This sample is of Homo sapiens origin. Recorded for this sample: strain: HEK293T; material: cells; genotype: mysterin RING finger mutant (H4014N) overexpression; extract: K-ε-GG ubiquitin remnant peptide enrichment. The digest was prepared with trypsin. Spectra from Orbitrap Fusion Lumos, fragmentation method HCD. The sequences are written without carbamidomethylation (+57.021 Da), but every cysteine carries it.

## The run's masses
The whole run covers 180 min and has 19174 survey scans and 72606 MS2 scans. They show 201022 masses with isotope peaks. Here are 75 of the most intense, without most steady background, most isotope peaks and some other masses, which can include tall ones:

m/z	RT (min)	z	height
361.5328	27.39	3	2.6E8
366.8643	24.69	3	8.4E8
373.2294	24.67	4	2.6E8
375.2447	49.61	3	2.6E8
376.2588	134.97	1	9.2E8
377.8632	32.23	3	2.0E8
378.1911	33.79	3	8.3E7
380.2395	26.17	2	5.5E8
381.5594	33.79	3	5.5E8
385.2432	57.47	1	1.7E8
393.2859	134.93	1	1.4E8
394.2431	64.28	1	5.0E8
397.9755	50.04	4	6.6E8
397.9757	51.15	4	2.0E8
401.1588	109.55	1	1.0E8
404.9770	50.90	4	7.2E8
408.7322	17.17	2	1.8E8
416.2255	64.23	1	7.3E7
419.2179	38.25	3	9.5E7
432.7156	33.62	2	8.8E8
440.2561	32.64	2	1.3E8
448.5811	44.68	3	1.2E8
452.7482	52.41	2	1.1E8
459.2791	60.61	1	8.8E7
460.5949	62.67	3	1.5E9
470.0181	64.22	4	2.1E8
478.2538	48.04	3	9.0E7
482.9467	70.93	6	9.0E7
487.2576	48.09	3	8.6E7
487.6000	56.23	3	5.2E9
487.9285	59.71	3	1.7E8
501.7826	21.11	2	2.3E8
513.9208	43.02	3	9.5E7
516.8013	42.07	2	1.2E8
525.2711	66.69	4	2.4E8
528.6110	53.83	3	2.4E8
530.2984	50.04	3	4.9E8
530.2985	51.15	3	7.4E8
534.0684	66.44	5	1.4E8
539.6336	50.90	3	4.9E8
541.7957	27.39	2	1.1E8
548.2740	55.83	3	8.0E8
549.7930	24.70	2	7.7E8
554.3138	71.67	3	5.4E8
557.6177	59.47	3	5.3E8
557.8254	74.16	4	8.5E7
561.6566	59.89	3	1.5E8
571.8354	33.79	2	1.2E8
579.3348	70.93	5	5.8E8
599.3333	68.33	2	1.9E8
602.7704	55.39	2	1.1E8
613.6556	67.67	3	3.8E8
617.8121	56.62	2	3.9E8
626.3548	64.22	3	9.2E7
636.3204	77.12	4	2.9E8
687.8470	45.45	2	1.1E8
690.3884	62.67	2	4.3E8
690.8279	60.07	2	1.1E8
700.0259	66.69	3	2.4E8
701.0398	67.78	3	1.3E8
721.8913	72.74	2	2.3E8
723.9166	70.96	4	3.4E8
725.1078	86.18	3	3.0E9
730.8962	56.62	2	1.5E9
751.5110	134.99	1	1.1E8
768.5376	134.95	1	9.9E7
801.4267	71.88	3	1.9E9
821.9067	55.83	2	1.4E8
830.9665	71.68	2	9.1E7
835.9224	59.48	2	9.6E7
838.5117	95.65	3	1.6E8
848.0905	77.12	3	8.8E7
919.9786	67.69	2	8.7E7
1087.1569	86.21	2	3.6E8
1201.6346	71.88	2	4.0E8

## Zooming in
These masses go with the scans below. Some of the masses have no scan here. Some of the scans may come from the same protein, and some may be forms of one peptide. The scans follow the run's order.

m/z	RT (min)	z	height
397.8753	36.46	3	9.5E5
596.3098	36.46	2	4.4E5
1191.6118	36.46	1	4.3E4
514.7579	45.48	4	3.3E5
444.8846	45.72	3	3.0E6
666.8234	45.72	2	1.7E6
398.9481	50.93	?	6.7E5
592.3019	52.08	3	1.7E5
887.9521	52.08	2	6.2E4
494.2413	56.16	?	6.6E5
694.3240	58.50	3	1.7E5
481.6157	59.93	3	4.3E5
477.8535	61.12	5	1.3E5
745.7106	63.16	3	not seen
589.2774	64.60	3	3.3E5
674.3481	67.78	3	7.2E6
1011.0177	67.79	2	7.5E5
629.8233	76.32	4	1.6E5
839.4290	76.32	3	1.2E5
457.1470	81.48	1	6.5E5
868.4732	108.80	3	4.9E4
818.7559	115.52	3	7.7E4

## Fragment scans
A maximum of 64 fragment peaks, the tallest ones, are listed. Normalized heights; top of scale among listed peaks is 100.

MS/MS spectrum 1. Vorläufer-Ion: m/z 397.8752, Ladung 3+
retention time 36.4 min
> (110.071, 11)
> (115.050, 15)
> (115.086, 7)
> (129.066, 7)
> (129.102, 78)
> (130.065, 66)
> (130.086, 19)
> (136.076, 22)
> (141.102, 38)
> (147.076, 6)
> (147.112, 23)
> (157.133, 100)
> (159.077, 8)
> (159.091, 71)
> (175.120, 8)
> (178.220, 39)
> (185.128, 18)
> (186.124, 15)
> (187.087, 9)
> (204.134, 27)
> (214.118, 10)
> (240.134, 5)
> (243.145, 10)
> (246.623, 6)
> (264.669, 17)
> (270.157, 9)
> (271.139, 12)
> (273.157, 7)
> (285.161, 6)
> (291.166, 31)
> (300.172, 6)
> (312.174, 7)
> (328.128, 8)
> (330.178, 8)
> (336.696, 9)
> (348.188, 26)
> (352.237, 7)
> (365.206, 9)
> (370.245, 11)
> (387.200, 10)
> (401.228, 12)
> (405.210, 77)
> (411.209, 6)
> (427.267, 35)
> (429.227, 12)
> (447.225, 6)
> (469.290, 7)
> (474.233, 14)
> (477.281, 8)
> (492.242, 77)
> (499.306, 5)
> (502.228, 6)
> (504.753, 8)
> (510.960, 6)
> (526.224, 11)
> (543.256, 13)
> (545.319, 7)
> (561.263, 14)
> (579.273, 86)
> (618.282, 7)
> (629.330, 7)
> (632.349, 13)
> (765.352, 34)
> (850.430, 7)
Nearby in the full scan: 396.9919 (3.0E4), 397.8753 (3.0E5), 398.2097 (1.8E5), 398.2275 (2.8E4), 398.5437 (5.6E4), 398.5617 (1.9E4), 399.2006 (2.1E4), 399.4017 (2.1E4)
Annotated peaks: 147.112 = y(1) +K, 204.134 = y(2) +G, 291.166 = y(3) +S, 348.188 = y(4) +G, 405.210 = y(5) +G, 492.242 = y(6) +S, 246.623 = y(6)++, 579.273 = y(7) +S, 765.352 = y(8) +W, 185.128 = b(2) +AL, 427.267 = b(3) +K[GG], 129.102 = y(1)-H2O, 130.086 = y(1)-NH3, 186.124 = y(2)-H2O, 273.157 = y(3)-H2O, 330.178 = y(4)-H2O, 387.200 = y(5)-H2O, 474.233 = y(6)-H2O, 561.263 = y(7)-H2O, 157.133 = a(2), 115.050 = int(GG), 401.228 = int(K[GG]W-CO), 429.227 = int(K[GG]W), 159.091 = W immonium
Best candidate: ALK[GG]WSSGGSGK (confidence 0.99)
Source protein: Golgi to ER traffic protein 4 homolog (GET4, Q7L5D6)

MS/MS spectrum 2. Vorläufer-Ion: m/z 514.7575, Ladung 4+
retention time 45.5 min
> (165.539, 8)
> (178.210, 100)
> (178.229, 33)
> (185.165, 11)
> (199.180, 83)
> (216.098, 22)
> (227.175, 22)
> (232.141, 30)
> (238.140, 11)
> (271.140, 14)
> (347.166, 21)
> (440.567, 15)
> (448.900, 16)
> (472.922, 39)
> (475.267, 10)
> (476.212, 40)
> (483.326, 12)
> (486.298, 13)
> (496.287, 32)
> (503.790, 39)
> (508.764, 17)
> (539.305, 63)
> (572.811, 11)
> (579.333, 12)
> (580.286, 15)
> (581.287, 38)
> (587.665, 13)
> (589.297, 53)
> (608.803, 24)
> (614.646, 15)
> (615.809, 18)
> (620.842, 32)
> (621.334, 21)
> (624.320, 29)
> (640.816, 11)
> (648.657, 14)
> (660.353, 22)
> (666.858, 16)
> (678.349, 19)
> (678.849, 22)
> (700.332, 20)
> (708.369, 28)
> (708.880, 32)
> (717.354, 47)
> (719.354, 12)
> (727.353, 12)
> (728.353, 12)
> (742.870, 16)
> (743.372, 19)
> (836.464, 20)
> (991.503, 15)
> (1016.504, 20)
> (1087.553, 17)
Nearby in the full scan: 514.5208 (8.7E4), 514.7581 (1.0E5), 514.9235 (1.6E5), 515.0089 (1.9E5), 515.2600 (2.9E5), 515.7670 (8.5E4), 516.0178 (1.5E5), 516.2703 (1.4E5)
Annotated peaks: 579.333 = y(4), 708.369 = y(5) +E, 836.464 = y(6) +K, 503.790 = y(8)++ +GL, 539.305 = y(9)++ +A, 620.842 = y(10)++ +Y, 678.349 = y(11)++ +D, 742.870 = y(12)++ +E, 216.098 = b(2) +SQ, 678.849 = y(11)++ 13C, 743.372 = y(12)++ 13C
Best candidate: SQNK[GG]EDYAGLKEEFRK (confidence 0.99)
Source protein: Glutathione S-transferase omega-1 (GSTO1, P78417)

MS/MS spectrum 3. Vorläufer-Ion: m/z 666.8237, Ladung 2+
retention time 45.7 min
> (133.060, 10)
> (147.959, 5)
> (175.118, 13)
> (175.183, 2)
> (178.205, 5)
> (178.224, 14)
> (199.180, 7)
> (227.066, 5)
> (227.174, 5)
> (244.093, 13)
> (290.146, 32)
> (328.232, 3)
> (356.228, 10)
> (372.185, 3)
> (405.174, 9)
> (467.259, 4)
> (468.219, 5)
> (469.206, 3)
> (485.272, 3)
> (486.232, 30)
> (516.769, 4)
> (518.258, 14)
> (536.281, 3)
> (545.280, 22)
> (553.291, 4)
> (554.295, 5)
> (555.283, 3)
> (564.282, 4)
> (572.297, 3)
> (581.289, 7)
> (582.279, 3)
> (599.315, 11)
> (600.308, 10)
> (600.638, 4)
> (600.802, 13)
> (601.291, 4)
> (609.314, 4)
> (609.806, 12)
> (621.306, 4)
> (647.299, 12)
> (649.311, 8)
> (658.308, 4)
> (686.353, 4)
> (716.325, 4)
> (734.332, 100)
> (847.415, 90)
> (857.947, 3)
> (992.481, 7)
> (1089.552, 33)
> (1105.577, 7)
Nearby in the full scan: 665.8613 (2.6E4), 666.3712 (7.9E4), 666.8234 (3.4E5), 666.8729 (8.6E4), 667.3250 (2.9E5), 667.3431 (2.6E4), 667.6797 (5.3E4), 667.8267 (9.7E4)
Annotated peaks: 175.118 = y(1) +R, 290.146 = y(2) +D, 405.174 = y(3) +D, 518.258 = y(4) +L, 647.299 = y(5) +E, 734.332 = y(6) +S, 847.415 = y(7) +L, 1089.552 = y(8) +K[GG], 545.280 = y(8)++, 609.314 = y(9)++ +Q, 244.093 = b(2) +DQ, 486.232 = b(3) +K[GG], 599.315 = b(4) +L, 686.353 = b(5) +S, 716.325 = y(6)-H2O, 536.281 = y(8)-H2O++, 600.308 = y(9)-H2O++, 600.802 = y(9)-NH3++, 227.066 = b(2)-NH3, 468.219 = b(3)-H2O, 469.206 = b(3)-NH3, 658.308 = precursor-NH3++, 328.232 = int(K[GG]L-CO), 356.228 = int(K[GG]L)
Best candidate: DQK[GG]LSELDDR (confidence 0.99)
Source protein: Vesicle-associated membrane protein 3 (VAMP3, Q15836) (or a close relative)

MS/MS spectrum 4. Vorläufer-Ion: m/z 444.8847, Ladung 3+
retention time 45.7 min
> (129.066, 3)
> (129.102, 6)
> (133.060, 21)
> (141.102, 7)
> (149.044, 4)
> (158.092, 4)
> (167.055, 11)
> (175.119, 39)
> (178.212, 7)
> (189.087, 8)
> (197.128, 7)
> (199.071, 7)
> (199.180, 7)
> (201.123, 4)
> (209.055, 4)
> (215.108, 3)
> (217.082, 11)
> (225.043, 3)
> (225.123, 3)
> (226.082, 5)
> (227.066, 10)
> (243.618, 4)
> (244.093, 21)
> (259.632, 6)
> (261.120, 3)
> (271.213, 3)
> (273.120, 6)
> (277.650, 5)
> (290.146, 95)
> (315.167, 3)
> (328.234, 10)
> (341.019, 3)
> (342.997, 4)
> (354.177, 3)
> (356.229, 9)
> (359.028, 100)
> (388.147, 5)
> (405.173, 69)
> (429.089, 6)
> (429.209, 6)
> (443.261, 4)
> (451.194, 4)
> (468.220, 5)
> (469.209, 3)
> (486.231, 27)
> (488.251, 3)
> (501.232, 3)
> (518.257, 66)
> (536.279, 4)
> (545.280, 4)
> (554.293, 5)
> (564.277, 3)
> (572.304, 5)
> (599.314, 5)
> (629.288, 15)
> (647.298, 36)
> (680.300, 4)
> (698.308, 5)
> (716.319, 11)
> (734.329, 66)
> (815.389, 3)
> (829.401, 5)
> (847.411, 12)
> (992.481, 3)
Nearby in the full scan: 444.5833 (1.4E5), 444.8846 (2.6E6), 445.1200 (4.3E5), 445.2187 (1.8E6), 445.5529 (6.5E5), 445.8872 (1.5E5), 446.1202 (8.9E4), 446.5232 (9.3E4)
Same neutral mass as scan 3, in a different charge state and at about the same time. Shared peaks include scan 3's y(1), y(2), y(3), y(4), y(5), y(6), y(7) and y(8)++.
Annotated peaks: 175.119 = y(1) +R, 290.146 = y(2) +D, 405.173 = y(3) +D, 518.257 = y(4) +L, 259.632 = y(4)++, 647.298 = y(5) +E, 734.329 = y(6) +S, 847.411 = y(7) +L, 545.280 = y(8)++ +K[GG], 244.093 = b(2) +DQ, 486.231 = b(3) +K[GG], 243.618 = b(3)++, 599.314 = b(4) +L, 815.389 = b(6) +SE, 158.092 = y(1)-NH3, 273.120 = y(2)-NH3, 388.147 = y(3)-NH3, 501.232 = y(4)-NH3, 629.288 = y(5)-H2O, 716.319 = y(6)-H2O, 829.401 = y(7)-H2O, 536.279 = y(8)-H2O++, 226.082 = b(2)-H2O, 227.066 = b(2)-NH3, 468.220 = b(3)-H2O, 189.087 = int(SE-CO), 199.071 = int(SE-H2O), 201.123 = int(LS), 217.082 = int(SE), 328.234 = int(K[GG]L-CO), 356.229 = int(K[GG]L), 443.261 = int(K[GG]LS), 572.304 = int(K[GG]LSE)
Best candidate: DQK[GG]LSELDDR (confidence 0.99)
Source protein: Vesicle-associated membrane protein 3 (VAMP3, Q15836) (or a close relative)

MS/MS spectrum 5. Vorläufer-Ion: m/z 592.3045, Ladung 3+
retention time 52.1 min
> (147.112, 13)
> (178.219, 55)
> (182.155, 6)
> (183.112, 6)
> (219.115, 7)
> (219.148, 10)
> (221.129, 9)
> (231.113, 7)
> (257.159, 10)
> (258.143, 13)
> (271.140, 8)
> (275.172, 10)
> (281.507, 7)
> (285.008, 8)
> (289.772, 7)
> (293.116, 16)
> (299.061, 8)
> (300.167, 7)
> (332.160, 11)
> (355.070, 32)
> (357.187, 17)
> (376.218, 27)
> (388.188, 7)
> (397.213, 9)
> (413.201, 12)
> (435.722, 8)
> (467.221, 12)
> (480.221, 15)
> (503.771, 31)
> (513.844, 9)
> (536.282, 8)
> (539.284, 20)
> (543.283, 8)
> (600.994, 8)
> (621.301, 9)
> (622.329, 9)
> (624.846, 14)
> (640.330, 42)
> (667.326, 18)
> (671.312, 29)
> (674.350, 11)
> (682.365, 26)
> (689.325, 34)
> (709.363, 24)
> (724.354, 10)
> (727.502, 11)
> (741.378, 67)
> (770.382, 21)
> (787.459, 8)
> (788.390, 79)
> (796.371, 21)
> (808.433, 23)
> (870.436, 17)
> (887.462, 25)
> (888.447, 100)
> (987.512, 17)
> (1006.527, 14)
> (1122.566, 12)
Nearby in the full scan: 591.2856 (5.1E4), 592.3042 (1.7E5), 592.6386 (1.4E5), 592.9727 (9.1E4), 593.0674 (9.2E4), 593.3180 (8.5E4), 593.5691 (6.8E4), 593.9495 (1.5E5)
Annotated peaks: 147.112 = y(1) +K, 275.172 = y(2) +Q, 376.218 = y(3) +T, 539.284 = y(4) +Y, 640.330 = y(5) +T, 741.378 = y(6) +T, 888.447 = y(7) +F, 987.512 = y(8) +V, 357.187 = b(2) +NK[GG], 689.325 = b(6), 788.390 = b(7) +V, 887.462 = b(8) +V, 257.159 = y(2)-H2O, 258.143 = y(2)-NH3, 622.329 = y(5)-H2O, 724.354 = y(6)-NH3, 671.312 = b(6)-H2O, 770.382 = b(7)-H2O, 870.436 = b(8)-NH3, 435.722 = b(8)-NH3++
Best candidate: NK[GG]SSASVVFTTYTQK (confidence 0.99)
Source protein: Golgi to ER traffic protein 4 homolog (GET4, Q7L5D6)

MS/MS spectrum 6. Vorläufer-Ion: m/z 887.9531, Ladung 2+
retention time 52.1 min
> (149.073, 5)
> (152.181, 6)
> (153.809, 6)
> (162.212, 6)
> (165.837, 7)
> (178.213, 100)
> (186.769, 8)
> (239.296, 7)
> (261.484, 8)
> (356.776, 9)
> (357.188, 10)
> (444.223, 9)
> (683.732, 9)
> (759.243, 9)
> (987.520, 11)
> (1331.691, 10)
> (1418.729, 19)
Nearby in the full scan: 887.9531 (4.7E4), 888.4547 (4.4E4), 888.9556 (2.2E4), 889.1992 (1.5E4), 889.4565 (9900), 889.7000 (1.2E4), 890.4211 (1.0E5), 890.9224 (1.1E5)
Annotated peaks: 987.520 = y(8), 1331.691 = y(12), 1418.729 = y(13) +S, 357.188 = b(2) +NK[GG], 444.223 = b(3) +S
Best candidate: NK[GG]SSASVVFTTYTQK (confidence 0.60)
Source protein: Golgi to ER traffic protein 4 homolog (GET4, Q7L5D6), if the peptide is right

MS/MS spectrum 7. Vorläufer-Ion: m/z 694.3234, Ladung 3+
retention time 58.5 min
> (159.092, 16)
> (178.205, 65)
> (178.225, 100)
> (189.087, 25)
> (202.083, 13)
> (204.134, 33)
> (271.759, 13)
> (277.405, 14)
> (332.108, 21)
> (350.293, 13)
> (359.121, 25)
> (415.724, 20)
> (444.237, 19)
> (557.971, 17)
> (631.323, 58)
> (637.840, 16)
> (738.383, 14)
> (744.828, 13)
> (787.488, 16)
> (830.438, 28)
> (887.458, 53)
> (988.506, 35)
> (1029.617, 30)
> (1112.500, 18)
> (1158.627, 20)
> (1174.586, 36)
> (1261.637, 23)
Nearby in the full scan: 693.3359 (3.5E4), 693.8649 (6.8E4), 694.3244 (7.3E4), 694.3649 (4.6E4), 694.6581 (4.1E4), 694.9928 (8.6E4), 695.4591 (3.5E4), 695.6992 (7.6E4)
Annotated peaks: 830.438 = y(7), 415.724 = y(7)++, 887.458 = y(8) +G, 444.237 = y(8)++, 988.506 = y(9) +T, 1174.586 = y(10) +W, 332.108 = b(3) +SED, 189.087 = a(2), 159.092 = W immonium
Best candidate: SEDFQNSVWTGPADK[GG]ASK (confidence 0.60); or SEDFQNSVWTGPADKASK[GG] (confidence 0.30)
The fragments leave the site open.
Source protein: Elongation factor-like GTPase 1 (EFL1, Q7Z2Z2)

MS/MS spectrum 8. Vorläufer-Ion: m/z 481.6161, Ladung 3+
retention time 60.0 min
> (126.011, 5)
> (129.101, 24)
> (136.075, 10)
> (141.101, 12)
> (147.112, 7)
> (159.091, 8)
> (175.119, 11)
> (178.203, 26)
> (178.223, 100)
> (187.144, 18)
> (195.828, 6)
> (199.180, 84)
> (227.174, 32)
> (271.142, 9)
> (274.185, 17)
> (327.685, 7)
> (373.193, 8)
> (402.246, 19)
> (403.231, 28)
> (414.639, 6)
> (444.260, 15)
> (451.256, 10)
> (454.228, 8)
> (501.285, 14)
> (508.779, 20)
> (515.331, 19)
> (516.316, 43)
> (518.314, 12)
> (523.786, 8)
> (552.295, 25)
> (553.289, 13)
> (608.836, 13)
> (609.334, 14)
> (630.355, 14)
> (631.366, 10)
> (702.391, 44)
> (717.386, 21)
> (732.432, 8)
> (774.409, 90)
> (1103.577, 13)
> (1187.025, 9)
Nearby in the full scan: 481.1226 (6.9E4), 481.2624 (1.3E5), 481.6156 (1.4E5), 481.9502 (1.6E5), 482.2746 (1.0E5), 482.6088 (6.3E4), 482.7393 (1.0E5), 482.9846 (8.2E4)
Annotated peaks: 175.119 = y(1) +R, 402.246 = y(3) +NI, 515.331 = y(4) +I, 630.355 = y(5) +D, 717.386 = y(6) +S, 774.409 = y(7) +G, 508.779 = y(8)++ +K[GG], 1103.577 = y(9) +S, 552.295 = y(9)++, 608.836 = y(10)++ +L, 227.174 = b(2) +LL, 199.180 = a(2), 609.334 = y(10)++ 13C
Best candidate: LLLSK[GG]GSDINIR (confidence 0.99)
Source protein: Histone-lysine N-methyltransferase EHMT1 (EHMT1, Q9H9B1)

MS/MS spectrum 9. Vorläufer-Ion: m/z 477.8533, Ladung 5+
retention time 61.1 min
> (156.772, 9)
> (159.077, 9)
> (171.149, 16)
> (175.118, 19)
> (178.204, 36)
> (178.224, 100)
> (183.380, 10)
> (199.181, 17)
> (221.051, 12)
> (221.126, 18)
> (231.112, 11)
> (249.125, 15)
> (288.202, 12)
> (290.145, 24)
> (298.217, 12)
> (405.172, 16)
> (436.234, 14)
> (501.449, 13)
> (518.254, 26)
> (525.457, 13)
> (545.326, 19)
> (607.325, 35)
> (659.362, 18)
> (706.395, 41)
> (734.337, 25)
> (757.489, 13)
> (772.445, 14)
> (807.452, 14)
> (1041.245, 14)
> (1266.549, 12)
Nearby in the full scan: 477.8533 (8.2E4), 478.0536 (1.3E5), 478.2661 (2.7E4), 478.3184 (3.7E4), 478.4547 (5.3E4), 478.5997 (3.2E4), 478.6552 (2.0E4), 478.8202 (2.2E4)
Against scan 3, the neutral mass is about 1052.60 Da heavier. Shared peaks include scan 3's y(1), y(2), y(3), y(4) and y(6).
Annotated peaks: 175.118 = y(1) +R, 290.145 = y(2) +D, 405.172 = y(3) +D, 518.254 = y(4) +L, 734.337 = y(6) +SE
Best candidate: VNVDK[GG]VLERDQKLSELDDR (confidence 0.65); or VNVDKVLERDQK[GG]LSELDDR (confidence 0.25)
The fragments leave the site open.
Source protein: Vesicle-associated membrane protein 3 (VAMP3, Q15836) (or a close relative)

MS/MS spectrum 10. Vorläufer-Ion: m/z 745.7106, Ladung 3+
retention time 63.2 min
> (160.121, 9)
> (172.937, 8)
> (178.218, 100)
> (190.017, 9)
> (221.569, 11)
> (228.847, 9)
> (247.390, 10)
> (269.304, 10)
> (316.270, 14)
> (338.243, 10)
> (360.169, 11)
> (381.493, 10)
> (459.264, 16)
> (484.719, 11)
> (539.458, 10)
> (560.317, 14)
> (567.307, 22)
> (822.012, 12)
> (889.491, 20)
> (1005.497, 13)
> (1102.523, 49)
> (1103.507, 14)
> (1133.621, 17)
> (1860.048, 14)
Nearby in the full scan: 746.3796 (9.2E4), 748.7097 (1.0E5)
Annotated peaks: 459.264 = y(4), 560.317 = y(5) +T, 889.491 = y(7) +SK[GG], 1133.621 = y(9) +PF, 567.307 = y(9)++, 1102.523 = b(9)
Best candidate: ILSRDECIDPFSK[GG]TGNLR (confidence 0.60)
Source protein: RNA polymerase II subunit A C-terminal domain phosphatase (CTDP1, Q9Y5B0), if the peptide is right

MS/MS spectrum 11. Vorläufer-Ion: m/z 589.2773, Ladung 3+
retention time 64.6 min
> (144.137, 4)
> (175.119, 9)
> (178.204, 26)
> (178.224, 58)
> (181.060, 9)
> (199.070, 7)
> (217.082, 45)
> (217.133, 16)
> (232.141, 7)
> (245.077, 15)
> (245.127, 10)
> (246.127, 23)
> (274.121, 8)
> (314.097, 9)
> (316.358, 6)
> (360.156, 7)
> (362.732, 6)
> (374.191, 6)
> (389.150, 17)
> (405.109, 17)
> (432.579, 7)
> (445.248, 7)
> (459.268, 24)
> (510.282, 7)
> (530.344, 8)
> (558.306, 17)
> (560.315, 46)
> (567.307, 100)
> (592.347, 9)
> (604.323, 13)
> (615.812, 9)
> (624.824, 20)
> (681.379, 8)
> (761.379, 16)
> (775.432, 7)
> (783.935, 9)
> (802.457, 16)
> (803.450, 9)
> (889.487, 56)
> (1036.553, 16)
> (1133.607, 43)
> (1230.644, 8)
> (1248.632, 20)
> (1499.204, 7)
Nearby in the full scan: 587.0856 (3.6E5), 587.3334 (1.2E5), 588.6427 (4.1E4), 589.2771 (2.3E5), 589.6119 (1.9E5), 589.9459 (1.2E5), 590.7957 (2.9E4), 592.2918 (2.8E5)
Annotated peaks: 175.119 = y(1) +R, 459.268 = y(4) +GNL, 560.315 = y(5) +T, 802.457 = y(6) +K[GG], 889.487 = y(7) +S, 445.248 = y(7)++, 1036.553 = y(8) +F, 1133.607 = y(9) +P, 567.307 = y(9)++, 1248.632 = y(10) +D, 624.824 = y(10)++, 761.379 = y(12)++ +CI, 245.077 = b(2) +DE, 405.109 = b(3) +C, 558.306 = y(9)-H2O++, 615.812 = y(10)-H2O++, 217.082 = a(2), 217.133 = int(PF-CO), 245.127 = int(PF), 246.127 = int(CI-CO), 274.121 = int(CI), 360.156 = int(DPF), 389.150 = int(CID)
Best candidate: DECIDPFSK[GG]TGNLR (confidence 0.99)
Source protein: RNA polymerase II subunit A C-terminal domain phosphatase (CTDP1, Q9Y5B0)

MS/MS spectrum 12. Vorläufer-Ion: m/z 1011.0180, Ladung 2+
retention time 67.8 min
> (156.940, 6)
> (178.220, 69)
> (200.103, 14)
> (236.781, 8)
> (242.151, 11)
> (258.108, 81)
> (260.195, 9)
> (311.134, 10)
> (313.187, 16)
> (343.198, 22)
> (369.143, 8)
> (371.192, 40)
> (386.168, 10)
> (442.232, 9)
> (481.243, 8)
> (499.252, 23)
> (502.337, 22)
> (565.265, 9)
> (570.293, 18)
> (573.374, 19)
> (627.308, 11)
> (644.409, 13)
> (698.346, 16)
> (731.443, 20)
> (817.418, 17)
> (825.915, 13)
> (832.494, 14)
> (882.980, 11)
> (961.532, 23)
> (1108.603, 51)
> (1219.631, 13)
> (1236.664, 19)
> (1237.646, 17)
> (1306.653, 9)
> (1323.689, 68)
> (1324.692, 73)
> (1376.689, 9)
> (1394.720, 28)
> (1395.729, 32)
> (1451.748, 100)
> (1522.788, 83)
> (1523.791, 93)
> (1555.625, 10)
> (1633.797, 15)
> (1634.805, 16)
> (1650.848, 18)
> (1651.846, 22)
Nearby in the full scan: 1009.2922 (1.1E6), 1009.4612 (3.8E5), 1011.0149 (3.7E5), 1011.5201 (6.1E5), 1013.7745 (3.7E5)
Annotated peaks: 260.195 = y(2) +LK, 502.337 = y(3) +K[GG], 573.374 = y(4) +A, 644.409 = y(5) +A, 731.443 = y(6) +S, 832.494 = y(7) +T, 961.532 = y(8) +E, 1108.603 = y(9) +F, 1236.664 = y(10) +Q, 1323.689 = y(11) +S, 1394.720 = y(12) +A, 1451.748 = y(13) +G, 1522.788 = y(14) +A, 1650.848 = y(15) +Q, 825.915 = y(15)++, 258.108 = b(3) +ADA, 371.192 = b(4) +L, 499.252 = b(5) +Q, 570.293 = b(6) +A, 627.308 = b(7) +G, 698.346 = b(8) +A, 1219.631 = y(10)-NH3, 1306.653 = y(11)-NH3, 1633.797 = y(15)-NH3, 817.418 = y(15)-NH3++, 481.243 = b(5)-H2O, 343.198 = a(4), 200.103 = int(QA), 242.151 = int(LQ), 313.187 = int(ALQ), 1324.692 = y(11) 13C, 1395.729 = y(12) 13C, 1523.791 = y(14) 13C, 1634.805 = y(15)-NH3 13C, 1651.846 = y(15) 13C
Best candidate: ADALQAGASQFETSAAK[GG]LK (confidence 0.99)
Source protein: Vesicle-associated membrane protein 3 (VAMP3, Q15836) (or a close relative)

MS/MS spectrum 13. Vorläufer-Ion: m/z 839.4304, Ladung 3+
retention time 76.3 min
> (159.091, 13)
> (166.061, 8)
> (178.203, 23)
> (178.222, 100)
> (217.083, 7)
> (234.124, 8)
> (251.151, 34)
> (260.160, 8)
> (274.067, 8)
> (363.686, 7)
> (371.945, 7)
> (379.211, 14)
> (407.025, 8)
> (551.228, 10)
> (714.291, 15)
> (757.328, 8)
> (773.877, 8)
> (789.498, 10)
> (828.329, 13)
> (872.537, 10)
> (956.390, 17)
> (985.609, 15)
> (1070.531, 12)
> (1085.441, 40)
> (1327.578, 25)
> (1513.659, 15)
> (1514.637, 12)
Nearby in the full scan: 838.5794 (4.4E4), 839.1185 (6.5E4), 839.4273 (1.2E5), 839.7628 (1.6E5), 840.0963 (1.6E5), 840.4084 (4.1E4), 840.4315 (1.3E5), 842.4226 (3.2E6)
Annotated peaks: 551.228 = y(4), 714.291 = y(5) +Y, 828.329 = y(6) +N, 956.390 = y(7) +Q, 1085.441 = y(8) +E, 1327.578 = y(9) +K[GG], 1513.659 = y(10) +W, 757.328 = y(10)++, 251.151 = b(2) +LH, 379.211 = b(3) +Q, 789.498 = b(7), 872.537 = b(8)-H2O, 985.609 = b(9)-H2O, 217.083 = int(ES), 159.091 = W immonium
Best candidate: LHQLLALTLWK[GG]EQNYCESR (confidence 0.99)
Source protein: Golgi to ER traffic protein 4 homolog (GET4, Q7L5D6)

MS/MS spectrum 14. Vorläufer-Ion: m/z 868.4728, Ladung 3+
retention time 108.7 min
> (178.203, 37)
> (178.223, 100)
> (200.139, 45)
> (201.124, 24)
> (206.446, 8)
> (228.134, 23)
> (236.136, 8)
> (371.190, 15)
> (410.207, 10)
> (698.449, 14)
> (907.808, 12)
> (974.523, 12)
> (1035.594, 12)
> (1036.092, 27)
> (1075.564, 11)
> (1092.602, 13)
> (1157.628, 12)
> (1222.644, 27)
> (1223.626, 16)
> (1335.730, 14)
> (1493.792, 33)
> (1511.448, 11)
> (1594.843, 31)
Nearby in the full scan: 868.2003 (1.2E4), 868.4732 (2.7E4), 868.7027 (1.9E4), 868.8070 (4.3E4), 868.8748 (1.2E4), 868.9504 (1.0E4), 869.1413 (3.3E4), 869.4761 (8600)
Annotated peaks: 974.523 = y(7), 1075.564 = y(8) +T, 1222.644 = y(9) +F, 1335.730 = y(10) +L, 1493.792 = y(12) +GT, 1594.843 = y(13) +T, 228.134 = b(2) +NI, 1092.602 = b(10)-H2O, 200.139 = a(2), 371.190 = int(LEQ)
Best candidate: NILEQINALTGTLFTSK[GG]VLEER (confidence 0.90)
Source protein: Elongation factor-like GTPase 1 (EFL1, Q7Z2Z2)

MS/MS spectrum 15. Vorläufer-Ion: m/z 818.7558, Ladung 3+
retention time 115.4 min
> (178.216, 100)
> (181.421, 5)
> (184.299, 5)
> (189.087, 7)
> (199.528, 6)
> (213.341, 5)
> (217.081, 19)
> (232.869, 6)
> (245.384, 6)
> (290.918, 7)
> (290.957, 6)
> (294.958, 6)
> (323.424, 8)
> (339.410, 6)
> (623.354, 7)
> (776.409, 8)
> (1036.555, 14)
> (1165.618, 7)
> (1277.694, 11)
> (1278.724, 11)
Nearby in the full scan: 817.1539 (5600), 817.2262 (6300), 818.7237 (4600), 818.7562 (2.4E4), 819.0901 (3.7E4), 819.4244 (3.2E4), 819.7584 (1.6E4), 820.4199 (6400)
Annotated peaks: 776.409 = y(5), 1036.555 = y(7) +FL, 1277.694 = y(9) +LQ, 217.081 = b(2) +SE, 189.087 = a(2)
Best candidate: SEVDMFVAQAVLQFLCLK[GG]NK (confidence 0.55); or SEVDMFVAQAVLQFLCLKNK[GG] (confidence 0.05)
The fragments leave the site open.
Source protein: Golgi to ER traffic protein 4 homolog (GET4, Q7L5D6), if the peptide is right

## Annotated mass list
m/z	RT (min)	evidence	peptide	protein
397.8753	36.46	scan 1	ALK[GG]WSSGGSGK	GET4
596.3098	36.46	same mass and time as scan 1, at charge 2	ALK[GG]WSSGGSGK	GET4
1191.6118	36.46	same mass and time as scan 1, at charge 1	ALK[GG]WSSGGSGK	GET4
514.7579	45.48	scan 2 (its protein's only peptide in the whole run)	SQNK[GG]EDYAGLKEEFRK	GSTO1 (rests on one peptide)
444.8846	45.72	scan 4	DQK[GG]LSELDDR	VAMP3 (or a close relative)
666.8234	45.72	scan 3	DQK[GG]LSELDDR	VAMP3 (or a close relative)
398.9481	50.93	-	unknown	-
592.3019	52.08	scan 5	NK[GG]SSASVVFTTYTQK	GET4
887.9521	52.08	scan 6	NK[GG]SSASVVFTTYTQK (uncertain)	GET4, if the peptide is right
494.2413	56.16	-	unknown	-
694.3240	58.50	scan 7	SEDFQNSVWTGPADK[GG]ASK (site uncertain)	EFL1
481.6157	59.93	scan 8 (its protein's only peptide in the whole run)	LLLSK[GG]GSDINIR	EHMT1 (rests on one peptide)
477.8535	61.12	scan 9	VNVDK[GG]VLERDQKLSELDDR (site uncertain)	VAMP3 (or a close relative)
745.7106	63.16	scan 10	ILSRDECIDPFSK[GG]TGNLR (uncertain)	CTDP1, if the peptide is right
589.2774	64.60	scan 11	DECIDPFSK[GG]TGNLR	CTDP1
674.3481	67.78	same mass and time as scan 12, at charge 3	ADALQAGASQFETSAAK[GG]LK	VAMP3 (or a close relative)
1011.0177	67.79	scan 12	ADALQAGASQFETSAAK[GG]LK	VAMP3 (or a close relative)
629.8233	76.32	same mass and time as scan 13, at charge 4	LHQLLALTLWK[GG]EQNYCESR	GET4
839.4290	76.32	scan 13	LHQLLALTLWK[GG]EQNYCESR	GET4
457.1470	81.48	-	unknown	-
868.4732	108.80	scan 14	NILEQINALTGTLFTSK[GG]VLEER	EFL1
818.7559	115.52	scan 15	SEVDMFVAQAVLQFLCLK[GG]NK (uncertain)	GET4, if the peptide is right

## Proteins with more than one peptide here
- Scans 1, 5 and 13: 3 peptides of Golgi to ER traffic protein 4 homolog (GET4, Q7L5D6). These scans cover residues 129-139, 145-163 and 208-222 of its 327 residues. Scans 6 and 15 may belong here too.
- Scans 3, 4, 9 and 12: 3 peptides of Vesicle-associated membrane protein 3 (VAMP3, Q15836). These scans cover residues 31-68 of its 100 residues. Each could also come from a close relative.
- Scans 7 and 14: 2 peptides of Elongation factor-like GTPase 1 (EFL1, Q7Z2Z2). These scans cover residues 168-189 and 840-857 of its 1120 residues.